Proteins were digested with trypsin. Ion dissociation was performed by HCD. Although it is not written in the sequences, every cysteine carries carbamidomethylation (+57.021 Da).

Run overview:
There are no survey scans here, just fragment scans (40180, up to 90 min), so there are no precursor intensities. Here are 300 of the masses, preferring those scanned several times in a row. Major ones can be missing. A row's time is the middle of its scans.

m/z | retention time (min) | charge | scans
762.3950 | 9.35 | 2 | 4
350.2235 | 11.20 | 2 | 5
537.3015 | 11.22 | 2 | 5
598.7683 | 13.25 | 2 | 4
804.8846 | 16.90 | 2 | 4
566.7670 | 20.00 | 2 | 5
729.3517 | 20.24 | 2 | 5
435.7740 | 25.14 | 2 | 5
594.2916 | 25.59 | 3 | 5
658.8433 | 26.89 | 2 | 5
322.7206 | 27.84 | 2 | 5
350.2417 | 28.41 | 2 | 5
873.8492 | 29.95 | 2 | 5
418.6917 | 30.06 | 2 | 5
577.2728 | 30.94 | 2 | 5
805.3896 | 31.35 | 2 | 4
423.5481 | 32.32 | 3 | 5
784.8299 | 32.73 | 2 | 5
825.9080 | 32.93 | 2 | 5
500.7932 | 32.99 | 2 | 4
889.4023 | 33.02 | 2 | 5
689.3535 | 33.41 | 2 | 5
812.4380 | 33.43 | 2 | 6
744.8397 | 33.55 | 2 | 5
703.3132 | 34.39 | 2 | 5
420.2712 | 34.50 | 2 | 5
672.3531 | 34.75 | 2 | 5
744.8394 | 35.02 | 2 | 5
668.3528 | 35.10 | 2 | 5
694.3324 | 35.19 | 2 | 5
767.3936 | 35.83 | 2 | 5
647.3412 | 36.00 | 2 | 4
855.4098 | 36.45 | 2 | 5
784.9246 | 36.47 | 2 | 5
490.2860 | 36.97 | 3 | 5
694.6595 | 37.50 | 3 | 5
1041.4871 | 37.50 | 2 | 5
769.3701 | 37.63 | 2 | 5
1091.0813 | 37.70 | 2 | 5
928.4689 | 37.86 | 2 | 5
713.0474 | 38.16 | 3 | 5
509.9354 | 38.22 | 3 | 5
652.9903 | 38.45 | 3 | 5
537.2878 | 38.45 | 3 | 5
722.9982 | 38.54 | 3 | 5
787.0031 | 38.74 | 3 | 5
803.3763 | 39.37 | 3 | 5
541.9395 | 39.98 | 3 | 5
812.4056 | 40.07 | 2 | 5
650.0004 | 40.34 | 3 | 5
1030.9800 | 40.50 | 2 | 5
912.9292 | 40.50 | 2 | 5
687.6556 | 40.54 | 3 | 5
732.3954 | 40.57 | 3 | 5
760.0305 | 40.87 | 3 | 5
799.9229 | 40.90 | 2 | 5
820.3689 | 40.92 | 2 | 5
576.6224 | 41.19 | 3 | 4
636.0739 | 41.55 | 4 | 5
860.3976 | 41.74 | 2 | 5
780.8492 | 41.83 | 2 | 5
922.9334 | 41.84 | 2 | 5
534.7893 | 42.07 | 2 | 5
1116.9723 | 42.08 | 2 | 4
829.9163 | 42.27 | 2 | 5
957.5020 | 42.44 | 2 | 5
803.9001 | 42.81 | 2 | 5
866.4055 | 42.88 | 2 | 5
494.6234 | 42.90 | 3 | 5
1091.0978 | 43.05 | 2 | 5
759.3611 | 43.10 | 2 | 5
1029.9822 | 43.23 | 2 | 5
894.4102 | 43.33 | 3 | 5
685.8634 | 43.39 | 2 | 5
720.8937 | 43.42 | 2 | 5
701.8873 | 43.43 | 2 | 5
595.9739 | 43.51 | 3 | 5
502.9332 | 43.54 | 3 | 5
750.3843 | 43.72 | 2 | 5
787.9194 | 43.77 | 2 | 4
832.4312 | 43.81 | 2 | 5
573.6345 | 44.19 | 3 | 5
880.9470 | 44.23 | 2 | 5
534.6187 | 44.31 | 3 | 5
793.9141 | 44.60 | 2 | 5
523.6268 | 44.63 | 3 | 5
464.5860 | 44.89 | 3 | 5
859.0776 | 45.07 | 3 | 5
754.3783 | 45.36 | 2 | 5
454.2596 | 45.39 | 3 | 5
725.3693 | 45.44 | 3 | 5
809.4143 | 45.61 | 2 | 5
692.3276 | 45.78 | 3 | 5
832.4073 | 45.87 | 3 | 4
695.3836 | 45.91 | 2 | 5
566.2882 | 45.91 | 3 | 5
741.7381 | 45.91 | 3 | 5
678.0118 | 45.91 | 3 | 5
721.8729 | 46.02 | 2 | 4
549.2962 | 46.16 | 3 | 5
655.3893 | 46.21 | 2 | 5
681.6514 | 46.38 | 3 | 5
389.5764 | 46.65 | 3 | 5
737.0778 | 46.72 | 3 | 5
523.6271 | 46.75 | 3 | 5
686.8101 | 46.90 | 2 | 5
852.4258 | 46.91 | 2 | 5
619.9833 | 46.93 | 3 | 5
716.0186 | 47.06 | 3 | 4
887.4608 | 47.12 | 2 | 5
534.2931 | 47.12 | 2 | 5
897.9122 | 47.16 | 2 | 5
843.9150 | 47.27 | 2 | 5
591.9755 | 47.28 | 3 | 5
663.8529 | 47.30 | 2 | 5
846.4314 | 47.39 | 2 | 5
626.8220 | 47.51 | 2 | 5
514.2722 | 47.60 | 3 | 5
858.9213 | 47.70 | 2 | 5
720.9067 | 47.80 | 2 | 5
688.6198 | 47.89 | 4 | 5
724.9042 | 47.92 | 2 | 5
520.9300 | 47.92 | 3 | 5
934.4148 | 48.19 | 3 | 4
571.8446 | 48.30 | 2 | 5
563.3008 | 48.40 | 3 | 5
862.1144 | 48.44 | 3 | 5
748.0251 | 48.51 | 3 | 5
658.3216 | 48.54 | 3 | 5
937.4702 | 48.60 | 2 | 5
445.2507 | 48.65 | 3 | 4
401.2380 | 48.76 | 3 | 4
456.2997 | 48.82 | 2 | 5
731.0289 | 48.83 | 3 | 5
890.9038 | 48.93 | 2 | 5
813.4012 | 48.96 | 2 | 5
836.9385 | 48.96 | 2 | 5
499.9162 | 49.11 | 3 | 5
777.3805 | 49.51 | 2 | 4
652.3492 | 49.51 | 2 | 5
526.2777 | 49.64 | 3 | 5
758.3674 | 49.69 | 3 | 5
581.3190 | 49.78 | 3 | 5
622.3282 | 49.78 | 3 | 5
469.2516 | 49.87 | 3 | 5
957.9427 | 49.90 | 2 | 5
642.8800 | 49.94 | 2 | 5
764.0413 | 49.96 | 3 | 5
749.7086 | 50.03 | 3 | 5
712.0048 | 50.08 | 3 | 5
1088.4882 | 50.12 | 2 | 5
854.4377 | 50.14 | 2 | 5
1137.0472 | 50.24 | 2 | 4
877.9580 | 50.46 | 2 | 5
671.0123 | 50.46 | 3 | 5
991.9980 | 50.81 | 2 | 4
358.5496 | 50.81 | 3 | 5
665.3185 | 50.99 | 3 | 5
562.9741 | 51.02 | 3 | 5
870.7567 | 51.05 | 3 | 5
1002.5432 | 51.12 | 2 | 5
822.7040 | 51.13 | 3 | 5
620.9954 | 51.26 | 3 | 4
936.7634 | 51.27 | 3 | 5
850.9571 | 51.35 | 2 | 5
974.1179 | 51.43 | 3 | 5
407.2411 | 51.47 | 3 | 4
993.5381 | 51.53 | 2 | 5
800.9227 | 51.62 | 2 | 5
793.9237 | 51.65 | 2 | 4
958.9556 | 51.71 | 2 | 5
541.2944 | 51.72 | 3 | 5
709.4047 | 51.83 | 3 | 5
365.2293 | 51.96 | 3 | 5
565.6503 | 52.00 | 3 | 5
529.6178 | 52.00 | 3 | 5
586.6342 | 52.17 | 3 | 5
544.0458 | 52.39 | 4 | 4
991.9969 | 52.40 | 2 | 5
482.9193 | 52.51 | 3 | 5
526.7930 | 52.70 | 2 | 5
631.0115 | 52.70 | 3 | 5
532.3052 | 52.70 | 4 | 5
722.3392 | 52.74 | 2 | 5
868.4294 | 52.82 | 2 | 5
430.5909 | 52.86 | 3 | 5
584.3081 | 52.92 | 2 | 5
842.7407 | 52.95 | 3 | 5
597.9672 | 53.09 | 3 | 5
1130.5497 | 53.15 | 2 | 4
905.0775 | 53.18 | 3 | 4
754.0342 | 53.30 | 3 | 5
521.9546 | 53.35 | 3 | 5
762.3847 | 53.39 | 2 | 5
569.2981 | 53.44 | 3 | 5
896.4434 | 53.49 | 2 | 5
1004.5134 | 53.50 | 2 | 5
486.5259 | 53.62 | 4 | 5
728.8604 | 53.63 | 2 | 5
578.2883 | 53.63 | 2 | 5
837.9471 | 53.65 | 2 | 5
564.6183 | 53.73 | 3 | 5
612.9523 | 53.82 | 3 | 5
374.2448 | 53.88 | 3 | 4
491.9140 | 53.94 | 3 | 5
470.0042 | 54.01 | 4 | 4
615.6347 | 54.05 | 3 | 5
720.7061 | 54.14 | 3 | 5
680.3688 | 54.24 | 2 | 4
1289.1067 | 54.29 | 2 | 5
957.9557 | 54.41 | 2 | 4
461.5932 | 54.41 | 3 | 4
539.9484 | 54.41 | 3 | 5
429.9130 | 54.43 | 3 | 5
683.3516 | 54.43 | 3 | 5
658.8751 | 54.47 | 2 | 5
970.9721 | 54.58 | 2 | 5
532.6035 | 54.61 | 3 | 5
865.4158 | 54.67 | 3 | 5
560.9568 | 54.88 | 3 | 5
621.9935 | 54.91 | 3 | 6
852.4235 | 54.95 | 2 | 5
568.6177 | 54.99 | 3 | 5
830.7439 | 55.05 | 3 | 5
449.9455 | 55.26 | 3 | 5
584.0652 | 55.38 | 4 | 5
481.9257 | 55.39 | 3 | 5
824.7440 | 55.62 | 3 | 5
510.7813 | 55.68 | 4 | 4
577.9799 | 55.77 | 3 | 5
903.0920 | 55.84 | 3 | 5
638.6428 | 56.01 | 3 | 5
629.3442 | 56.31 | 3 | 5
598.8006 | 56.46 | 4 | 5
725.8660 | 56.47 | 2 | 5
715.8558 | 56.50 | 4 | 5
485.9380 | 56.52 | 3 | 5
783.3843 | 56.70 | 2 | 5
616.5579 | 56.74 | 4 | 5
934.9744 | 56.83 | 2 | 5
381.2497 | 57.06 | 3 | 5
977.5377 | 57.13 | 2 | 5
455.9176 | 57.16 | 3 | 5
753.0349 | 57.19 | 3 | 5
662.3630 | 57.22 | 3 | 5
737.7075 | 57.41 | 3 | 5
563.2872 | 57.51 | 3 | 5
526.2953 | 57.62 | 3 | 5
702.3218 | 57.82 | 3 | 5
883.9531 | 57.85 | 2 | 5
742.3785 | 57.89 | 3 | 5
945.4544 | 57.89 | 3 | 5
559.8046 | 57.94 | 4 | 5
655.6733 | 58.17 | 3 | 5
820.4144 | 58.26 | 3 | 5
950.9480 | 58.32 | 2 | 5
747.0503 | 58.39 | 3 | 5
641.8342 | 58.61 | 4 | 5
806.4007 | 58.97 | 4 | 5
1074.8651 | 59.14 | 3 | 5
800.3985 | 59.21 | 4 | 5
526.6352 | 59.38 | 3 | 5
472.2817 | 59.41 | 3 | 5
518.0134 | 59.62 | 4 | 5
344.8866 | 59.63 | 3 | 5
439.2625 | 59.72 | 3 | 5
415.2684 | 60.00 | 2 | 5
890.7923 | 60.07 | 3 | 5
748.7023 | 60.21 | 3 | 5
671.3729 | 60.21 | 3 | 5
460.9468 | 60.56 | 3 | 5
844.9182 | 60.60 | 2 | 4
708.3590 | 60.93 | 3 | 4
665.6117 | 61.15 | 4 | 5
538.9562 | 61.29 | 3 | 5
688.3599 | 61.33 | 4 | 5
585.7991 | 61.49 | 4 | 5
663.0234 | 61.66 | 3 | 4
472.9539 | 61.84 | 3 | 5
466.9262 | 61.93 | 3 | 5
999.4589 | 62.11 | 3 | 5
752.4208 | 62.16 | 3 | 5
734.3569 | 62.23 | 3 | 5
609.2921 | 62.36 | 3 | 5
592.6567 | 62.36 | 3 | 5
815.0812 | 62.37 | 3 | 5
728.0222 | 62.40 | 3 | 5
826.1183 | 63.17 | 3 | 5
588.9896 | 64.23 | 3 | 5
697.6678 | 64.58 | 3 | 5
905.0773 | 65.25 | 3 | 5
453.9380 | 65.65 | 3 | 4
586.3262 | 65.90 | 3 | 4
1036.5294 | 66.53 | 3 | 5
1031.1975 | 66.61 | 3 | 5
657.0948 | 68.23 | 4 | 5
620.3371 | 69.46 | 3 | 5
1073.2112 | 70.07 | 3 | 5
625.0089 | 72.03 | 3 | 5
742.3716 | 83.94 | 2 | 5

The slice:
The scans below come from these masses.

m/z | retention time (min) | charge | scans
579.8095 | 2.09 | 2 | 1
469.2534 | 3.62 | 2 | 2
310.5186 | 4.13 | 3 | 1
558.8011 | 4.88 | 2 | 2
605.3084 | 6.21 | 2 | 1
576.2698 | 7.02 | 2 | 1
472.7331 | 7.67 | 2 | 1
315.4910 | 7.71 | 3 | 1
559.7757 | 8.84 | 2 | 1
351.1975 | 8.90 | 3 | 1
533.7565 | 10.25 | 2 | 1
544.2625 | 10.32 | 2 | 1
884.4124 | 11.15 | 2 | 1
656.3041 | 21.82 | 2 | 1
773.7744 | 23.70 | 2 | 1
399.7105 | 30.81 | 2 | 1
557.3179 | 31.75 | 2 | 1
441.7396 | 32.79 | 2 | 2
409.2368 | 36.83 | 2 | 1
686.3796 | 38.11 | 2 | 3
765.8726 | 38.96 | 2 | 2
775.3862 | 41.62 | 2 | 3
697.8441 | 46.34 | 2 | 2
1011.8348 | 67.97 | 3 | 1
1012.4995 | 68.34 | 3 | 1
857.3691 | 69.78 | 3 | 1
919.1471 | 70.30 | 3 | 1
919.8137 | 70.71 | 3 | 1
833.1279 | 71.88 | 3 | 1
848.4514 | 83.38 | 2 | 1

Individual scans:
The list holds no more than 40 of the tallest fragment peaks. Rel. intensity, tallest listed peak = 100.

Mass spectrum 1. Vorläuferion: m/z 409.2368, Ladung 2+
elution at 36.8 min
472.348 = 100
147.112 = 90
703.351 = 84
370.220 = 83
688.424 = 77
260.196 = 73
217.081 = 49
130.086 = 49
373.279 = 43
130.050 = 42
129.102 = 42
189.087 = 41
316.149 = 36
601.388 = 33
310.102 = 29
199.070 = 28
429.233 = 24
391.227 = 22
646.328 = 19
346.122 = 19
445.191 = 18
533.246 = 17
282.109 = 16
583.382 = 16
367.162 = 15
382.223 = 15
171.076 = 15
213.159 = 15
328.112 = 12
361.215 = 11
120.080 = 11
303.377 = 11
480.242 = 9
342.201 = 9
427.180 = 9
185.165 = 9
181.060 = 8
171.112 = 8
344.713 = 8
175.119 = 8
Call: ESEVLIK - unlikely; ESEVIIK - unlikely; ESEVLLK - unlikely
Assignments (top candidate): 472.348 [y4], 147.112 [y1], 688.424 [y6], 260.196 [y2], 217.081 [b2], 130.086 [y1-NH3], 373.279 [y3], 129.102 [y1-H2O], 189.087 [a2], 316.149 [int SEV], 601.388 [y5], 199.070 [b2-H2O], 429.233 [int SEVL], 346.122 [b3], 445.191 [b4], 583.382 [y5-H2O], 213.159 [int VL], 328.112 [b3-H2O], 342.201 [int EVL], 427.180 [b4-H2O], 185.165 [int VL-CO], 344.713 [y6^2]

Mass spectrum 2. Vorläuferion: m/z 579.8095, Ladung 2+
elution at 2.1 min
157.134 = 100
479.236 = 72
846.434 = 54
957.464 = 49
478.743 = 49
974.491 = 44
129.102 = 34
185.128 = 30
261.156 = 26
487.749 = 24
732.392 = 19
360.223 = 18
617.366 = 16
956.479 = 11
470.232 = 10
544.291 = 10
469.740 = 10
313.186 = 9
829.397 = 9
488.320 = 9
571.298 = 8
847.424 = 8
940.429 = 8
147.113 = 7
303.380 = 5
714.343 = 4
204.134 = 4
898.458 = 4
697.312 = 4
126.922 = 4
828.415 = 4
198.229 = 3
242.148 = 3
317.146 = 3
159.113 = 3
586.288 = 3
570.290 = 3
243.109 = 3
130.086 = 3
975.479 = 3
Call: AIQNDEKVGGK - confident
Assignments: 157.134 [a2], 479.236 [y9-NH3^2], 846.434 [y8], 957.464 [y9-NH3], 478.743 [y9-H2O^2], 974.491 [y9], 129.102 [y1-H2O], 185.128 [b2], 261.156 [y3], 487.749 [y9^2], 732.392 [y7], 360.223 [y4], 617.366 [y6], 956.479 [y9-H2O], 544.291 [y10^2], 469.740 [b9-NH3^2], 313.186 [b3], 829.397 [y8-NH3], 488.320 [y5], 571.298 [prec-NH3^2], 147.113 [y1], 204.134 [y2], 898.458 [b8], 828.415 [y8-H2O], 242.148 [int IQ], 243.109 [int QN], 130.086 [y1-NH3]

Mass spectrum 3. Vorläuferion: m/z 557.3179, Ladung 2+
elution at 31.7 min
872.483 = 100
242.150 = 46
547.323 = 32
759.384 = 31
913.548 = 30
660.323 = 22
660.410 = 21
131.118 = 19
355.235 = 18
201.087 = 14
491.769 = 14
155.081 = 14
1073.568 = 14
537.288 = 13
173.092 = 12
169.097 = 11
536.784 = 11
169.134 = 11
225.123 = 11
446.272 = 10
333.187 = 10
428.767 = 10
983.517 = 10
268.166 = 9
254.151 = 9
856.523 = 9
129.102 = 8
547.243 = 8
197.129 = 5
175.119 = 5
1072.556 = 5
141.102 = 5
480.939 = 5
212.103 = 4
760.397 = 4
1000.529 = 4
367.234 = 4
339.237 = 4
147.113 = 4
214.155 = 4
Call: IQLVLNEER - probable
Assignments: 872.483 [y7], 242.150 [b2], 660.323 [y5], 355.235 [b3], 491.769 [y8-H2O^2], 225.123 [b2-NH3], 983.517 [y8-NH3], 547.243 [y4], 175.119 [y1], 1000.529 [y8], 214.155 [a2]

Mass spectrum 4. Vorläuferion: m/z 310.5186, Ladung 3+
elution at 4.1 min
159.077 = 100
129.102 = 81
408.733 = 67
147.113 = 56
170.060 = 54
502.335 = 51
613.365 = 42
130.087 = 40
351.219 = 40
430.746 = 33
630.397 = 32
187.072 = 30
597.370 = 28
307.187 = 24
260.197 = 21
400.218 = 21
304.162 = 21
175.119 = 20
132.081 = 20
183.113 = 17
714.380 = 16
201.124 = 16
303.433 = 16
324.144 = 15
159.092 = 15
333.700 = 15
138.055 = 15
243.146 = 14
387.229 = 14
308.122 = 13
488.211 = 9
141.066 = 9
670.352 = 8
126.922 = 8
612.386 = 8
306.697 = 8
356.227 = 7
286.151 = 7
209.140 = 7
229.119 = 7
Call: LDAQNKLK - confident
Assignments: 159.077 [int DA-CO], 129.102 [y1-H2O], 408.733 [y7^2], 147.113 [y1], 502.335 [y4], 613.365 [y5-NH3], 130.087 [y1-NH3], 351.219 [y6^2], 630.397 [y5], 187.072 [int DA], 307.187 [y5-NH3^2], 260.197 [y2], 400.218 [y7-NH3^2], 201.124 [a2], 243.146 [int NK], 670.352 [b6], 356.227 [int NKL], 229.119 [b2]

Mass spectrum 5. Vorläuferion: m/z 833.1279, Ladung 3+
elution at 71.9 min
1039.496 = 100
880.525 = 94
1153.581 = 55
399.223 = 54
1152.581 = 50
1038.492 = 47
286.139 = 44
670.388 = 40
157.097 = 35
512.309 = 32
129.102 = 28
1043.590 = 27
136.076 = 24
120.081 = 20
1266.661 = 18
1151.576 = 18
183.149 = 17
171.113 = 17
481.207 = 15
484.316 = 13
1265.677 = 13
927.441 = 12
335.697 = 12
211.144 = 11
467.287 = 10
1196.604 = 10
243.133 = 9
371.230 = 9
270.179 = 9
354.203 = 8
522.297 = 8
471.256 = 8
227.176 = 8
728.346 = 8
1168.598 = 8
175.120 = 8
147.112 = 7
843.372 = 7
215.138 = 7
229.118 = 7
Call: IAVPLATGVDASDLQYPIPEGVLR isolated at M+3 - possible
Assignments: 880.525 [y8], 399.223 [int EGVL], 286.139 [int VDA], 670.388 [y6], 1043.590 [y9], 136.076 [Y immonium], 335.697 [y6^2], 270.179 [int GVL], 522.297 [y9^2], 175.120 [y1]

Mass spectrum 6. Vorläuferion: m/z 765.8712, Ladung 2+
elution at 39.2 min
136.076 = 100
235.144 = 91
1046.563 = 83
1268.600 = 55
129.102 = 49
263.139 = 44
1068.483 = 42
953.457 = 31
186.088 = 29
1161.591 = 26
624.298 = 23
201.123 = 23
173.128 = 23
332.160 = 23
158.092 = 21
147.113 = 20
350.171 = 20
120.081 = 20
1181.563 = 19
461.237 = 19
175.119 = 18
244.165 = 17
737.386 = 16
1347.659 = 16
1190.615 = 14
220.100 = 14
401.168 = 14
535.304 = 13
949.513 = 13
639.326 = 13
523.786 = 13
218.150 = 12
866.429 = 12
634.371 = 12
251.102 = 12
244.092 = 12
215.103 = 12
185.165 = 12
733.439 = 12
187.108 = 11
Call: VYSLDSELYNEAK - confident
Assignments: 136.076 [Y immonium], 235.144 [a2], 1268.600 [y11], 129.102 [y1-H2O], 263.139 [b2], 1068.483 [y9], 953.457 [y8], 624.298 [y5], 201.123 [y2-NH3], 332.160 [b3-H2O], 147.113 [y1], 350.171 [b3], 1181.563 [y10], 461.237 [y4], 737.386 [y6], 218.150 [y2], 866.429 [y7], 251.102 [int YS], 244.092 [int NE]
Likely also present: NAGEDPSEVVFNVR/2 at m/z 766.87, with 175.119 [y1], 186.088 [b2], 634.371 [y5], 733.439 [y6], 949.513 [y8], 1046.563 [y9], 1161.591 [y10], 1347.659 [y12]

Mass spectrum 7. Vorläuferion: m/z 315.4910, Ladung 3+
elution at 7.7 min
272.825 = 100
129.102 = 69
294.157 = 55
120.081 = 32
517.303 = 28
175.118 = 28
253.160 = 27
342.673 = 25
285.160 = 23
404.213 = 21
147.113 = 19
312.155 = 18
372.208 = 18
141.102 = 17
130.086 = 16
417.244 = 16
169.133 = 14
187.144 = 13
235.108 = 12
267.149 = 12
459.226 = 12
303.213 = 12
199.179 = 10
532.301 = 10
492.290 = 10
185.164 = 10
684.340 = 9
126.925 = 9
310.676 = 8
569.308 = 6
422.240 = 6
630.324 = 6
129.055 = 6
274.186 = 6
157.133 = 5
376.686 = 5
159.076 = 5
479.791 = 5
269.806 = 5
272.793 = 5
Call: M[Oxidation]IDFM[Oxidation]KK - confident
Assignments: 129.102 [y1-H2O], 294.157 [prec-CH4SO^3], 120.081 [F immonium], 253.160 [y4-CH4SO^2], 342.673 [y5^2], 285.160 [y4^2], 147.113 [y1], 312.155 [b3-CH4SO], 130.086 [y1-NH3], 459.226 [b4-CH4SO], 684.340 [y5], 310.676 [y5-CH4SO^2], 569.308 [y4], 422.240 [y3]

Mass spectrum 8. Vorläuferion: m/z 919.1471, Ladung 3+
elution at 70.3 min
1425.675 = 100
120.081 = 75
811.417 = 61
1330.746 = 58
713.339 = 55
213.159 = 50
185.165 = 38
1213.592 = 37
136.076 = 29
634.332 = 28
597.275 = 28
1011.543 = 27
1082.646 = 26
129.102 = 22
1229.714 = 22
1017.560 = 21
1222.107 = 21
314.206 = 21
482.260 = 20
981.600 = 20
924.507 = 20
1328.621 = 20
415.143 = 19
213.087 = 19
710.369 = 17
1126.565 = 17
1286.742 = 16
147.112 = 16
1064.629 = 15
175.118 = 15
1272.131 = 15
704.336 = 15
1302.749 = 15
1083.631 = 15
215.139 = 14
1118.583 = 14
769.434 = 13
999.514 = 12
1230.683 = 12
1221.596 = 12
Call: VLTPFRAPVTFTPDSDSITIDFTSK - confident
Assignments: 1425.675 [y13], 120.081 [F immonium], 811.417 [y7], 1330.746 [b12], 713.339 [y13^2], 213.159 [b2], 185.165 [a2], 1213.592 [y11], 1011.543 [y9], 1082.646 [b10], 129.102 [y1-H2O], 1229.714 [b11], 1222.107 [y22^2+i], 314.206 [b3], 482.260 [y4], 981.600 [b9], 924.507 [y8], 1328.621 [y12], 415.143 [int PDSD], 213.087 [int PD], 710.369 [y6], 1126.565 [y10], 147.112 [y1], 1064.629 [b10-H2O], 1272.131 [y23^2], 704.336 [y13-H2O^2], 1302.749 [a12], 215.139 [int LT], 1221.596 [y22^2]

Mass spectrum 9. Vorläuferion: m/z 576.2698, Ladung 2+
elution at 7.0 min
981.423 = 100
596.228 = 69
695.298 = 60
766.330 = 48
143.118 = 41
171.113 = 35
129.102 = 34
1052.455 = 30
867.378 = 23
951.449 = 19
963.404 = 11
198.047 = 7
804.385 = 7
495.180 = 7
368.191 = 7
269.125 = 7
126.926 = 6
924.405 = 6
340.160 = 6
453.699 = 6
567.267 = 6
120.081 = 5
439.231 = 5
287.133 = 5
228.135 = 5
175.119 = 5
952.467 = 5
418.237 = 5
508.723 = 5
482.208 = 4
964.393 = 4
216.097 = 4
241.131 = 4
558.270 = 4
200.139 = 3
Call: VAGGTAVTCCR - confident
Assignments: 981.423 [y9], 596.228 [y4], 695.298 [y5], 766.330 [y6], 143.118 [a2], 171.113 [b2], 1052.455 [y10], 867.378 [y7], 963.404 [y9-H2O], 495.180 [y3], 368.191 [b5-H2O], 924.405 [y8], 453.699 [y8-H2O^2], 567.267 [prec-H2O^2], 439.231 [b6-H2O], 287.133 [int AGGT], 228.135 [b3], 175.119 [y1], 482.208 [y9-H2O^2], 964.393 [y9-NH3], 216.097 [int GGT], 200.139 [a3]

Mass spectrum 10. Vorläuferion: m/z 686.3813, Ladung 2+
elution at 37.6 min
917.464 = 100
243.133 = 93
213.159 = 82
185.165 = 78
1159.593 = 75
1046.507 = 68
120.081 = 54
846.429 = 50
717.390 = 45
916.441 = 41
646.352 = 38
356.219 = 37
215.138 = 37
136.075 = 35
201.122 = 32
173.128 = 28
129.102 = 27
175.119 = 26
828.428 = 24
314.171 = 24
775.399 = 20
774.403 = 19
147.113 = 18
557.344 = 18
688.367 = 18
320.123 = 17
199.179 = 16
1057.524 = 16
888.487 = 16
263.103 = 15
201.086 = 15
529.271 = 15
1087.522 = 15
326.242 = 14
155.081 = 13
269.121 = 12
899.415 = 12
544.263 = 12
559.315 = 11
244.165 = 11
Call: VILEAEASAEAIR - confident
Assignments: 917.464 [y9], 243.133 [int LE], 213.159 [b2], 185.165 [a2], 1159.593 [y11], 1046.507 [y10], 846.429 [y8], 717.390 [y7], 646.352 [y6], 356.219 [int ILE], 215.138 [int LE-CO], 175.119 [y1], 828.428 [y8-H2O], 314.171 [int LEA], 201.086 [int EA], 326.242 [b3], 559.315 [y5]

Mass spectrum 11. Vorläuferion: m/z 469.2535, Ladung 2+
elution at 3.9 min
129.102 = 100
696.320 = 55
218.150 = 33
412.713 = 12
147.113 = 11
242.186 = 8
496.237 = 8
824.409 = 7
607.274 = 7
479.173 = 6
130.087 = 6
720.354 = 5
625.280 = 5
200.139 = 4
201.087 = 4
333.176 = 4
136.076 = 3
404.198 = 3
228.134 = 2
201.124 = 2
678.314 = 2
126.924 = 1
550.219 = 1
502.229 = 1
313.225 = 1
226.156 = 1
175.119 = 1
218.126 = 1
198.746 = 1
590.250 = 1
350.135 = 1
Call: LKAEYDAK - confident
Assignments: 129.102 [y1-H2O], 696.320 [y6], 218.150 [y2], 412.713 [y7^2], 147.113 [y1], 242.186 [b2], 496.237 [y4], 824.409 [y7], 607.274 [y5-H2O], 130.087 [y1-NH3], 720.354 [b6], 625.280 [y5], 200.139 [y2-H2O], 201.087 [int AE], 333.176 [y3], 136.076 [Y immonium], 404.198 [y7-NH3^2], 201.124 [y2-NH3], 678.314 [y6-H2O], 313.225 [b3], 350.135 [int YDA]

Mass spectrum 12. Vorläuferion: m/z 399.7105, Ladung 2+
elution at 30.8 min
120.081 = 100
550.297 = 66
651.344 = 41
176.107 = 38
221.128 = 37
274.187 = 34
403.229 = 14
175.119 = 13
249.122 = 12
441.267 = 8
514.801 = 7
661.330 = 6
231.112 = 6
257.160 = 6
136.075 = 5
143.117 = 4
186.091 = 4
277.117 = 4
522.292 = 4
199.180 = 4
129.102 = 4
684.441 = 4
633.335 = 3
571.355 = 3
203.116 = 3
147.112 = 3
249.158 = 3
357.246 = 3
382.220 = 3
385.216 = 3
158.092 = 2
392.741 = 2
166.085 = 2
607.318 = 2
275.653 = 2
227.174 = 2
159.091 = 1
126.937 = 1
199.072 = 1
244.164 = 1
Call: FTFGAQK - likely
Assignments: 120.081 [F immonium], 550.297 [y5], 651.344 [y6], 221.128 [a2], 403.229 [y4], 249.122 [b2], 231.112 [b2-H2O], 257.160 [y2-H2O], 129.102 [y1-H2O], 633.335 [y6-H2O], 147.112 [y1], 385.216 [y4-H2O], 275.653 [y5^2]

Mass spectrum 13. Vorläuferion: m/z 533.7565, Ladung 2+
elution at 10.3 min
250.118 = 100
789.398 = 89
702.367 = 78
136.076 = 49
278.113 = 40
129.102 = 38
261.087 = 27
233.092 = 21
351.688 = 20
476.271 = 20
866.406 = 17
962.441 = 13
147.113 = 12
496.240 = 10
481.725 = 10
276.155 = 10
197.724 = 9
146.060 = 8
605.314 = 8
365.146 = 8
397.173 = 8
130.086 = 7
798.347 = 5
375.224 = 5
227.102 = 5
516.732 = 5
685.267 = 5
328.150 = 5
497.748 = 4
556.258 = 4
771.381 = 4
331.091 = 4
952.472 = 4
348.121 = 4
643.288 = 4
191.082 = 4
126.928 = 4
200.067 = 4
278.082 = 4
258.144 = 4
Call: NYSPETVEK - confident
Assignments: 250.118 [a2], 789.398 [y7], 702.367 [y6], 136.076 [Y immonium], 278.113 [b2], 129.102 [y1-H2O], 261.087 [b2-NH3], 351.688 [y6^2], 476.271 [y4], 147.113 [y1], 276.155 [y2], 605.314 [y5], 365.146 [b3], 130.086 [y1-NH3], 375.224 [y3], 227.102 [int PE], 328.150 [int PET], 556.258 [int PETVE], 771.381 [y7-H2O], 348.121 [b3-NH3], 258.144 [y2-H2O]

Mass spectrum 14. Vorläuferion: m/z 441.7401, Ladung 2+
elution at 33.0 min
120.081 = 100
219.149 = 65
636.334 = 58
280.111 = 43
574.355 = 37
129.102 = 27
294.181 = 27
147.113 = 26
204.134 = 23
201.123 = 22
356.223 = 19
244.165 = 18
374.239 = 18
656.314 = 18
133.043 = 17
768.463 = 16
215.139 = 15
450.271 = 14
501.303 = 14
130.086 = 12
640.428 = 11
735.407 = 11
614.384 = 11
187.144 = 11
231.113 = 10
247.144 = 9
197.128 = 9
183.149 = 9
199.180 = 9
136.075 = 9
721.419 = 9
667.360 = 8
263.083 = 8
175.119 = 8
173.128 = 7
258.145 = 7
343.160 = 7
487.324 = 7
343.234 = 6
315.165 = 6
Call: FVADGVFK - confident
Assignments: 120.081 [F immonium], 219.149 [a2], 636.334 [y6], 129.102 [y1-H2O], 294.181 [y2], 147.113 [y1], 450.271 [y4], 130.086 [y1-NH3], 735.407 [y7], 247.144 [b2], 343.160 [int VADG]

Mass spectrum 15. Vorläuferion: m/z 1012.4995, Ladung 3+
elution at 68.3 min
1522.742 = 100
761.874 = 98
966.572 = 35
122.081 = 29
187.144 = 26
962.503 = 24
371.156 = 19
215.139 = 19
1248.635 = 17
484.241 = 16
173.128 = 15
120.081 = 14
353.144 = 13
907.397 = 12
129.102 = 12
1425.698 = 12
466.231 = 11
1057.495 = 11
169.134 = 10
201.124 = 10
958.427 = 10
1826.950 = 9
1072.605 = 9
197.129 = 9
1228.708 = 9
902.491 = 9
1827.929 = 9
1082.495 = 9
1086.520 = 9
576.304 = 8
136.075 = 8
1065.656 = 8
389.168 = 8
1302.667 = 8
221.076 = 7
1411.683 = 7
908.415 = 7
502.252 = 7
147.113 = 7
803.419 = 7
Call: TLADDPAM[Oxidation]SGDKSLAEITEGLVNLKESNV isolated at M+2 - possible
Assignments: 187.144 [a2], 215.139 [b2], 1057.495 [b21-H2O^2], 1072.605 [y10], 197.129 [b2-H2O], 902.491 [y8], 576.304 [y5], 1302.667 [y12], 908.415 [b18-NH3^2], 803.419 [y7]

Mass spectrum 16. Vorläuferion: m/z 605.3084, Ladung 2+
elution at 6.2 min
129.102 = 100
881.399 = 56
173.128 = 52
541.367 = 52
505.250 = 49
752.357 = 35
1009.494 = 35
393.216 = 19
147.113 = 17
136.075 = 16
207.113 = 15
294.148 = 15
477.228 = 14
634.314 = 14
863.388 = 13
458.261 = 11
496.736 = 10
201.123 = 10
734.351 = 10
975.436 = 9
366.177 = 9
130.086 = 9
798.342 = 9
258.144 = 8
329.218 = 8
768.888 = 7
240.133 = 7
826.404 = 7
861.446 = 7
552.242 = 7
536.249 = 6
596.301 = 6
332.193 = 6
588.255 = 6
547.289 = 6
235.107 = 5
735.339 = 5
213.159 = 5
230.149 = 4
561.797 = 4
Call: SLKEYQANQ[Deamidated]K - possible; SLKEYQ[Deamidated]ANQK - unlikely; SLKEYQAN[Deamidated]QK - unlikely
Assignments (top candidate): 129.102 [y1-H2O], 881.399 [y7], 173.128 [a2], 505.250 [y8^2], 752.357 [y6], 1009.494 [y8], 147.113 [y1], 136.075 [Y immonium], 863.388 [y7-H2O], 458.261 [b4], 496.736 [y8-NH3^2], 201.123 [b2], 130.086 [y1-NH3], 258.144 [y2-H2O], 329.218 [b3], 596.301 [prec-H2O^2], 561.797 [y9^2]

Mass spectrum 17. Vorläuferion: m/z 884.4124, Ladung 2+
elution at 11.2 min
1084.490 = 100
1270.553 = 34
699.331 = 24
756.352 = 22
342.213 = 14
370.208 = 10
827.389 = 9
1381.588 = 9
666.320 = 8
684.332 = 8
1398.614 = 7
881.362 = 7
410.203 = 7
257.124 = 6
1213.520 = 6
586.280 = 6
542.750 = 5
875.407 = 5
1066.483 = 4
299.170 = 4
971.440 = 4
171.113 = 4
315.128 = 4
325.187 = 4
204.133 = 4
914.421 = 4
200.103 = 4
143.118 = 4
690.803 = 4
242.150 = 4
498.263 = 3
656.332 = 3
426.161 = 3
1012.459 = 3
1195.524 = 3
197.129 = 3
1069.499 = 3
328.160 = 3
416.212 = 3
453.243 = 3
Call: GLAGAQGEP[Oxidation]GSAGP[Oxidation]P[Oxidation]GPDGK - likely
Assignments: 1084.490 [y12], 1270.553 [y14], 699.331 [y7], 756.352 [y8], 342.213 [a5], 370.208 [b5], 827.389 [y9], 1381.588 [y15-NH3], 666.320 [b8-H2O], 684.332 [b8], 1398.614 [y15], 257.124 [int GAQ], 1213.520 [y13], 586.280 [y6], 542.750 [y12^2], 875.407 [prec-H2O^2], 1066.483 [y12-H2O], 299.170 [b4], 971.440 [y11], 171.113 [b2], 315.128 [int QGE], 204.133 [y2], 914.421 [y10], 200.103 [int AQ], 143.118 [a2], 690.803 [y15-H2O^2], 242.150 [b3], 498.263 [b6], 656.332 [a8], 1012.459 [b12], 1195.524 [y13-H2O], 1069.499 [b13], 328.160 [int AGAQ], 416.212 [y4]

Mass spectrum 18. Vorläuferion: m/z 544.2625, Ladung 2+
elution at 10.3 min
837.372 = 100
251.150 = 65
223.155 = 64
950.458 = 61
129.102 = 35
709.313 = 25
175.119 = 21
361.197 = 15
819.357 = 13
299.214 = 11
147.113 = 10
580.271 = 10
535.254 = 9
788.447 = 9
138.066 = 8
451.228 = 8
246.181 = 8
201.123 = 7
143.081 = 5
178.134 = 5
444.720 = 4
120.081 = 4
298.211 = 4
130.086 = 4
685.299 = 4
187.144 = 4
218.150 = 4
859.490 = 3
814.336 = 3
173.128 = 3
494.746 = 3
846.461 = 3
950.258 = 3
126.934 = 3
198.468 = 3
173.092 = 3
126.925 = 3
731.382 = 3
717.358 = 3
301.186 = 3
Call: HLQEEFER - confident
Assignments: 837.372 [y6], 251.150 [b2], 223.155 [a2], 950.458 [y7], 709.313 [y5], 175.119 [y1], 361.197 [b3-H2O], 819.357 [y6-H2O], 580.271 [y4], 535.254 [prec-H2O^2], 451.228 [y3], 120.081 [F immonium]

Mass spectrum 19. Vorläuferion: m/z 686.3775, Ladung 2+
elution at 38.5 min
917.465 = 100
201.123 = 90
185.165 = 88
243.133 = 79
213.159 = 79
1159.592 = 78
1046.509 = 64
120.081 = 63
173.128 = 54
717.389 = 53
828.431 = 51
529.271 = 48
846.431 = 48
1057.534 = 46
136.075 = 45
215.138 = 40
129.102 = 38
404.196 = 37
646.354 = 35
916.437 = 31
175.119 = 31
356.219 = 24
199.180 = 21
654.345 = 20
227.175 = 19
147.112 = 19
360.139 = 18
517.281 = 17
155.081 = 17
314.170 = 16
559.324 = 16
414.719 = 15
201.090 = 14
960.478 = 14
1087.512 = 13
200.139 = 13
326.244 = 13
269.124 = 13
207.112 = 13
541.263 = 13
Same precursor as scan 10. The peaks in common include that scan's y1, y5, y6, y7, y8, y9, y10 and y11.
Call: VILEAEASAEAIR - confident
Assignments: 917.465 [y9], 185.165 [a2], 243.133 [int LE], 213.159 [b2], 1159.592 [y11], 1046.509 [y10], 717.389 [y7], 846.431 [y8], 215.138 [int LE-CO], 646.354 [y6], 175.119 [y1], 356.219 [int ILE], 199.180 [int IL-CO], 227.175 [int IL], 314.170 [int LEA], 559.324 [y5], 326.244 [b3]

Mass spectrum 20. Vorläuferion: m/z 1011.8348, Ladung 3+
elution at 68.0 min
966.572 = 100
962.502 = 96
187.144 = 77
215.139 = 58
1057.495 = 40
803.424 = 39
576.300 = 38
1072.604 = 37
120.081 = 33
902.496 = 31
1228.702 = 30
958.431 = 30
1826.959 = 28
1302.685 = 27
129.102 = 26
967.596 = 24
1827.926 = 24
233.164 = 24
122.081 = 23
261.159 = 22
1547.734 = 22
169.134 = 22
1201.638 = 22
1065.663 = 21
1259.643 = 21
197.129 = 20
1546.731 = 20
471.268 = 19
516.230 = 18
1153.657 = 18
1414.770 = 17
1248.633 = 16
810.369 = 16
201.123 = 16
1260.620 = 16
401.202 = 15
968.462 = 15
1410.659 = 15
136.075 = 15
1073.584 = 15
Call: TLADDPAM[Oxidation]SGDKSLAEITEGLVNLKESNV - probable
Assignments: 187.144 [a2], 215.139 [b2], 1057.495 [b21-H2O^2], 803.424 [y7], 576.300 [y5], 1072.604 [y10], 902.496 [y8], 1302.685 [y12], 1201.638 [y11], 1259.643 [y24^2], 197.129 [b2-H2O], 516.230 [b5], 401.202 [b4]

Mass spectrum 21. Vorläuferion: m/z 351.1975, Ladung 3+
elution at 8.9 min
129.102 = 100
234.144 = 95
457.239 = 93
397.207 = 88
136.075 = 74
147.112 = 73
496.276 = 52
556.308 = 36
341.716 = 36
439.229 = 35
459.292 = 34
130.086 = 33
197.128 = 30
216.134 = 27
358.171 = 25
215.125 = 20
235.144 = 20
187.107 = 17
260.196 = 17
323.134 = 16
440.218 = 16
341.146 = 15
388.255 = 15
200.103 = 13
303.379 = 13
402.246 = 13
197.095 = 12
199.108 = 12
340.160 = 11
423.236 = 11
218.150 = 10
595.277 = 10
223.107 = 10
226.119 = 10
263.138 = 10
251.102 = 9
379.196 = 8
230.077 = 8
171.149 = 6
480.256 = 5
Call: DNKVVVYSK - confident
Assignments: 129.102 [y1-H2O], 234.144 [y2], 457.239 [b4], 397.207 [y3], 136.075 [Y immonium], 147.112 [y1], 496.276 [y4], 556.308 [b5], 439.229 [b4-H2O], 130.086 [y1-NH3], 216.134 [y2-H2O], 358.171 [b3], 235.144 [int VY-CO], 341.146 [b3-NH3], 199.108 [y3^2], 340.160 [b3-H2O], 223.107 [int YS-CO], 263.138 [int VY], 251.102 [int YS], 379.196 [y3-H2O], 230.077 [b2]

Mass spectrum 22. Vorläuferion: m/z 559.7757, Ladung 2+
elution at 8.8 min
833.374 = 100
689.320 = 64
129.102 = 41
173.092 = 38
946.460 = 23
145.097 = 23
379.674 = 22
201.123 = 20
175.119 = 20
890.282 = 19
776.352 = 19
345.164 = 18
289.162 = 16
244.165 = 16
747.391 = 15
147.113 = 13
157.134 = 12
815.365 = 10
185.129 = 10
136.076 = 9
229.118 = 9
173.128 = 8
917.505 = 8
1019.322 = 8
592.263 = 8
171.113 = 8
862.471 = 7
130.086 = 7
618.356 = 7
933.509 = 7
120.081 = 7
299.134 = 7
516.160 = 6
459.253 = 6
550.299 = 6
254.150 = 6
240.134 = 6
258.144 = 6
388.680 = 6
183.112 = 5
Call: TAIGSPTSDGGR - confident
Assignments: 833.374 [y9], 689.320 [y7], 173.092 [b2], 946.460 [y10], 145.097 [a2], 379.674 [y8-H2O^2], 175.119 [y1], 776.352 [y8], 345.164 [y7^2], 289.162 [y3], 157.134 [int AI-CO], 815.365 [y9-H2O], 185.129 [int AI], 592.263 [y6], 171.113 [int IG], 240.134 [int IGS-H2O], 258.144 [int IGS], 388.680 [y8^2]

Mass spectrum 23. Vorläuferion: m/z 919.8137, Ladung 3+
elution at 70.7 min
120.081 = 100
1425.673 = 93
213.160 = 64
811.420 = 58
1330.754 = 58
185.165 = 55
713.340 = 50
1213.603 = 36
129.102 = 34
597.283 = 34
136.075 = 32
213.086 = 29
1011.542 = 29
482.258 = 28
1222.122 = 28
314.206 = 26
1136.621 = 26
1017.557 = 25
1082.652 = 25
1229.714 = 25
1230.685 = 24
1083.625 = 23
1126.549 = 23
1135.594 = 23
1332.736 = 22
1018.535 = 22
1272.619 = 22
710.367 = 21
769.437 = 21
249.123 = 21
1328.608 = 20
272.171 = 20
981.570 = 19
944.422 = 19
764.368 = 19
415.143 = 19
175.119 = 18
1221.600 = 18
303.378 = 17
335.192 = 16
Call: VLTPFRAPVTFTPDSDSITIDFTSK isolated at M+2 - confident
Assignments: 120.081 [F immonium], 1425.673 [y13], 213.160 [b2], 811.420 [y7], 1330.754 [b12], 185.165 [a2], 713.340 [y13^2], 1213.603 [y11], 129.102 [y1-H2O], 597.283 [y5], 213.086 [int PD], 1011.542 [y9], 482.258 [y4], 314.206 [b3], 1082.652 [b10], 1229.714 [b11], 1126.549 [y10], 710.367 [y6], 249.123 [int TF], 1328.608 [y12], 981.570 [b9], 415.143 [int PDSD], 1221.600 [y22^2], 335.192 [y3]

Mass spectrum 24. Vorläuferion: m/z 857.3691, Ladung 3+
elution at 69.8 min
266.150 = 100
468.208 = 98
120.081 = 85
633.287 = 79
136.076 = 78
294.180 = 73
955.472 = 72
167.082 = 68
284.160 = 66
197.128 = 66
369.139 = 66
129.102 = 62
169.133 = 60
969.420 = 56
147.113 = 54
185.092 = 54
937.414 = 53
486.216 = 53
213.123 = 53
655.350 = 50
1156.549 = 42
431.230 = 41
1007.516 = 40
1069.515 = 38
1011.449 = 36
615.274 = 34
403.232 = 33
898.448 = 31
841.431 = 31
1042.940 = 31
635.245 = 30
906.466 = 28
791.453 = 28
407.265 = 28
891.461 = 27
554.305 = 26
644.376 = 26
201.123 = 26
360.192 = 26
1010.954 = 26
Call: SDPSVFPVYCDM[Oxidation]SNGGWTM[Oxidation]IFK - confident
Assignments: 266.150 [int PSV-H2O], 468.208 [b5-H2O], 120.081 [F immonium], 633.287 [b6], 136.076 [Y immonium], 294.180 [y2], 955.472 [y8], 167.082 [int PS-H2O], 284.160 [int PSV], 197.128 [int PV], 369.139 [b4-H2O], 129.102 [y1-H2O], 169.133 [int PV-CO], 969.420 [y16^2], 147.113 [y1], 185.092 [int PS], 937.414 [y16-CH4SO^2], 486.216 [b5], 655.350 [y5], 1156.549 [y10], 431.230 [int PSVF], 1069.515 [y9], 1011.449 [y17-CH4SO^2+i], 615.274 [b6-H2O], 898.448 [y7], 841.431 [y6], 1042.940 [y17^2], 635.245 [int PVYCD], 407.265 [y3], 554.305 [y4], 360.192 [int PVY], 1010.954 [y17-CH4SO^2]

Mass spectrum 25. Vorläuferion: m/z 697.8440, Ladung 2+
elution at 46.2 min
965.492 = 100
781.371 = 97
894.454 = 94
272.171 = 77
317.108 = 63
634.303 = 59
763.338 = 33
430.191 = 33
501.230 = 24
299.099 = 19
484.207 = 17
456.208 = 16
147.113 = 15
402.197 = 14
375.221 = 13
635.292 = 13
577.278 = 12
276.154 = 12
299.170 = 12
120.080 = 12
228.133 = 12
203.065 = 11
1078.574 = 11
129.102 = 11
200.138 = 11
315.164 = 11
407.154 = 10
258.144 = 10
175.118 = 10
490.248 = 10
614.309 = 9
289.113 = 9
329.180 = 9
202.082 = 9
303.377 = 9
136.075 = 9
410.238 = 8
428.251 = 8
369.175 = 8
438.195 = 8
Call: DSNLALFGSDVEK - confident
Assignments: 965.492 [y9], 781.371 [y7], 894.454 [y8], 317.108 [b3], 634.303 [y6], 430.191 [b4], 501.230 [b5], 299.099 [b3-H2O], 484.207 [b5-NH3], 147.113 [y1], 402.197 [a4], 375.221 [y3], 577.278 [y5], 276.154 [y2], 299.170 [int NLA], 120.080 [F immonium], 228.133 [int NL], 203.065 [b2], 1078.574 [y10], 129.102 [y1-H2O], 200.138 [int NL-CO], 315.164 [int SNL], 407.154 [int FGSD], 258.144 [y2-H2O], 490.248 [y4], 614.309 [b6], 289.113 [a3], 202.082 [int SN]

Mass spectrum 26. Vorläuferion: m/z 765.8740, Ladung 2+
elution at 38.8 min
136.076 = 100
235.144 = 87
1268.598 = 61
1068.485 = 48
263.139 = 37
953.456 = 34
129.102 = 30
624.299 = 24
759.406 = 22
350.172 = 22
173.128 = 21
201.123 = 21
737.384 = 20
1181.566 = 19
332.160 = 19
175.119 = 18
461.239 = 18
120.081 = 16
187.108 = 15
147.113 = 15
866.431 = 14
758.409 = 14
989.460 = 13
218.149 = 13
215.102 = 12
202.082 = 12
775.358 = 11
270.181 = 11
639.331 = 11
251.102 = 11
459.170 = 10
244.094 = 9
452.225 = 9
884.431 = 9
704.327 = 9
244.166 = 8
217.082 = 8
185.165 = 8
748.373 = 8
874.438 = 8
Same precursor as scan 6 and at about the same time. Shared peaks include scan 6's y4, y5, y6, y7, y8, y9, y10 and y11.
Call: VYSLDSELYNEAK - confident
Assignments: 136.076 [Y immonium], 235.144 [a2], 1268.598 [y11], 1068.485 [y9], 263.139 [b2], 953.456 [y8], 129.102 [y1-H2O], 624.299 [y5], 350.172 [b3], 201.123 [y2-NH3], 737.384 [y6], 1181.566 [y10], 332.160 [b3-H2O], 461.239 [y4], 147.113 [y1], 866.431 [y7], 218.149 [y2], 251.102 [int YS], 244.094 [int NE], 217.082 [int SE]

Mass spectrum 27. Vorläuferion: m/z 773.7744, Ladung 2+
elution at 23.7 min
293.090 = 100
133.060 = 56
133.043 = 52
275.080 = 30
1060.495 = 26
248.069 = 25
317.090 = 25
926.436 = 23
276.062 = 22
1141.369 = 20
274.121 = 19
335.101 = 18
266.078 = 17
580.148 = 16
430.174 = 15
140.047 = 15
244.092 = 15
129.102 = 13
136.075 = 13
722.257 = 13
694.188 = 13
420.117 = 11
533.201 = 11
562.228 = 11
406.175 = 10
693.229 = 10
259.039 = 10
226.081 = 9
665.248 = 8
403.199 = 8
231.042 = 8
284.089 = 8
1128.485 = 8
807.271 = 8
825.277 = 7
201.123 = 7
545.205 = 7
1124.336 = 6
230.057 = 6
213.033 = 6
Call: no confident match

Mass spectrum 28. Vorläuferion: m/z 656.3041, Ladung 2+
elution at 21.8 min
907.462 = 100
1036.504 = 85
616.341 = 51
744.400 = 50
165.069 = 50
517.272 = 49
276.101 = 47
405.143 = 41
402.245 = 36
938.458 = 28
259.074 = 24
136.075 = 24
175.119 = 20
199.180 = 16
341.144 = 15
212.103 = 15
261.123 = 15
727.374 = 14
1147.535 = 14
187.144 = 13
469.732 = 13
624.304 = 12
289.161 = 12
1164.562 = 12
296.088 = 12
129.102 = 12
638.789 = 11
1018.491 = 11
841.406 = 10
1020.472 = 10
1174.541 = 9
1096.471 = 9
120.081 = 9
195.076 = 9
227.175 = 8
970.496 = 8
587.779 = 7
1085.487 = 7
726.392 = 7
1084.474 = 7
Call: M[Oxidation]QEYQVDLNR - confident
Assignments: 907.462 [y7], 1036.504 [y8], 616.341 [y5], 744.400 [y6], 517.272 [y4], 276.101 [b2], 405.143 [b3], 402.245 [y3], 259.074 [b2-NH3], 136.075 [Y immonium], 175.119 [y1], 341.144 [b3-CH4SO], 212.103 [b2-CH4SO], 727.374 [y6-NH3], 1147.535 [y9-NH3], 624.304 [prec-CH4SO^2], 289.161 [y2], 1164.562 [y9], 1018.491 [y8-H2O], 726.392 [y6-H2O]

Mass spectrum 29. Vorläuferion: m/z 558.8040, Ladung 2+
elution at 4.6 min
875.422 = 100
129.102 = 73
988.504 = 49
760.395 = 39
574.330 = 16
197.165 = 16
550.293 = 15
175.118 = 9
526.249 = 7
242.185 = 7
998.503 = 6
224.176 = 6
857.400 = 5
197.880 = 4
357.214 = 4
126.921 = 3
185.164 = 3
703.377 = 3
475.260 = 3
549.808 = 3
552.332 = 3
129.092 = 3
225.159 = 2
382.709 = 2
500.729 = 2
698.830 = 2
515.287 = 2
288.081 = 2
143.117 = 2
Call: KIDGEVQTAR - confident
Assignments: 875.422 [y8], 988.504 [y9], 760.395 [y7], 574.330 [y5], 550.293 [prec-NH3^2], 175.118 [y1], 526.249 [b5-NH3], 242.185 [b2], 224.176 [b2-H2O], 857.400 [y8-H2O], 357.214 [b3], 703.377 [y6], 475.260 [y4], 225.159 [b2-NH3]

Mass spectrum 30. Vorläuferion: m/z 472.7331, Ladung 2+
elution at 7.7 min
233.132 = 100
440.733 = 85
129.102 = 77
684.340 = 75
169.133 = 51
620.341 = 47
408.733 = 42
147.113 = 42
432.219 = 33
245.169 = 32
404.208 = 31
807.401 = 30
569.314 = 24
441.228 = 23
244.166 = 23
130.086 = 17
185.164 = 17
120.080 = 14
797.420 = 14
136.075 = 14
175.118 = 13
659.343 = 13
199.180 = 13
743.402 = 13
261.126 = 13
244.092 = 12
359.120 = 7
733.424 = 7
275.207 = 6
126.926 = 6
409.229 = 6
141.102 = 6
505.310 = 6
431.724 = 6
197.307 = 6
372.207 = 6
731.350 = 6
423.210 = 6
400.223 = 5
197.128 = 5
Same neutral mass as scan 7, in a different charge state and at about the same time. Shared peaks include scan 7's y1, y4 and y5.
Call: M[Oxidation]IDFM[Oxidation]KK - confident
Assignments: 233.132 [a2], 440.733 [prec-CH4SO^2], 129.102 [y1-H2O], 684.340 [y5], 620.341 [y5-CH4SO], 147.113 [y1], 569.314 [y4], 130.086 [y1-NH3], 120.080 [F immonium], 797.420 [y6], 261.126 [b2], 733.424 [y6-CH4SO], 275.207 [y2], 505.310 [y4-CH4SO], 197.128 [b2-CH4SO]

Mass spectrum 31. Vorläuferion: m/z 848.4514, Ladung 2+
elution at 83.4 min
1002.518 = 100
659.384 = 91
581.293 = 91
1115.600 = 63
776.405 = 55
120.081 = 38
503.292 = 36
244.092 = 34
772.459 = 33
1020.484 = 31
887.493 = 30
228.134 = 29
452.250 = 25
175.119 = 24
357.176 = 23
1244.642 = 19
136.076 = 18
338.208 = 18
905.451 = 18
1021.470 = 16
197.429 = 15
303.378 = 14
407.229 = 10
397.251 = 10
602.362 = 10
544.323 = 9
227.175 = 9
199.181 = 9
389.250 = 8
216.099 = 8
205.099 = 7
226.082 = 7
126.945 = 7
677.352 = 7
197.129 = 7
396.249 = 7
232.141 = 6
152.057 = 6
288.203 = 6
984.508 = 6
Call: [Gln->pyro-Glu]-QLLNELDDLGVNTLR - confident
Assignments: 1002.518 [y9], 659.384 [y6], 581.293 [b5], 1115.600 [y10], 503.292 [y4], 244.092 [int NE], 772.459 [y7], 1020.484 [b9-NH3], 887.493 [y8], 228.134 [int LN], 452.250 [b4], 175.119 [y1], 357.176 [int LNE], 1244.642 [y11], 338.208 [b3], 602.362 [y5], 227.175 [int LL], 199.181 [int LL-CO], 389.250 [y3], 216.099 [int NT], 226.082 [int NE-H2O], 677.352 [b6-NH3], 197.129 [a2], 288.203 [y2], 984.508 [y9-H2O]

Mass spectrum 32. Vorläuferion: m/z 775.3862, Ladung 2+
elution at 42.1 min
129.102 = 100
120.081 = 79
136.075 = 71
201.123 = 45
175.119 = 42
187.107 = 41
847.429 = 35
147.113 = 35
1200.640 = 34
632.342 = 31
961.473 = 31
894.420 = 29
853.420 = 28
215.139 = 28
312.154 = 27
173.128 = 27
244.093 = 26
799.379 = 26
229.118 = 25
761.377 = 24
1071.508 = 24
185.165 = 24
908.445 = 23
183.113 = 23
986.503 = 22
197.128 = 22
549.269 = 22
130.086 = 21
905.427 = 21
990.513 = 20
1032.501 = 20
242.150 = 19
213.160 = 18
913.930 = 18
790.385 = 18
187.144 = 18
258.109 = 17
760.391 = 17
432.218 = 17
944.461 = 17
Call: SCTPLTVVQCVER isolated at M+1 - possible
Assignments: 175.119 [y1], 1200.640 [y10], 986.503 [b9], 990.513 [y8], 790.385 [y6]

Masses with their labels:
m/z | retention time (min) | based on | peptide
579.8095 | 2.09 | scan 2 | AIQNDEKVGGK
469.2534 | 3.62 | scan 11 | LKAEYDAK
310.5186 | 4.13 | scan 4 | LDAQNKLK
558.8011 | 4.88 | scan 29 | KIDGEVQTAR
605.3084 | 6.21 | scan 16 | SLKEYQANQ[Deamidated]K (site uncertain)
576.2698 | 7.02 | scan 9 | VAGGTAVTCCR
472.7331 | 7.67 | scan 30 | M[Oxidation]IDFM[Oxidation]KK
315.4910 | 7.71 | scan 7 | M[Oxidation]IDFM[Oxidation]KK
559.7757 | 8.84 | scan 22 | TAIGSPTSDGGR
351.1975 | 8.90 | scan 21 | DNKVVVYSK
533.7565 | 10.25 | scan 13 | NYSPETVEK
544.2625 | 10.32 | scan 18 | HLQEEFER
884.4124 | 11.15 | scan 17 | GLAGAQGEP[Oxidation]GSAGP[Oxidation]P[Oxidation]GPDGK (uncertain)
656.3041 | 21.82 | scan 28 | M[Oxidation]QEYQVDLNR
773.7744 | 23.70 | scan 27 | unassigned
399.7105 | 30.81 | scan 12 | FTFGAQK (uncertain)
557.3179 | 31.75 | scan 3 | IQLVLNEER
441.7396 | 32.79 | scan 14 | FVADGVFK
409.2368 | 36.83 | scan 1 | ESEVLIK (I or L uncertain)
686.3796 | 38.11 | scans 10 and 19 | VILEAEASAEAIR
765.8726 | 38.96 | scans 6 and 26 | VYSLDSELYNEAK
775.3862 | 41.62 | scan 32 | SCTPLTVVQCVER isolated at M+1 (only a guess)
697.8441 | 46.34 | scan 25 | DSNLALFGSDVEK
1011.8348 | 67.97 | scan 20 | TLADDPAM[Oxidation]SGDKSLAEITEGLVNLKESNV
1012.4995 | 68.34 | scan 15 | TLADDPAM[Oxidation]SGDKSLAEITEGLVNLKESNV isolated at M+2 (uncertain)
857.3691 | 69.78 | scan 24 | SDPSVFPVYCDM[Oxidation]SNGGWTM[Oxidation]IFK
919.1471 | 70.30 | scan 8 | VLTPFRAPVTFTPDSDSITIDFTSK
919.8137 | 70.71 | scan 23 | VLTPFRAPVTFTPDSDSITIDFTSK isolated at M+2
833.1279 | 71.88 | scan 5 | IAVPLATGVDASDLQYPIPEGVLR isolated at M+3 (uncertain)
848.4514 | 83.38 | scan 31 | [Gln->pyro-Glu]-QLLNELDDLGVNTLR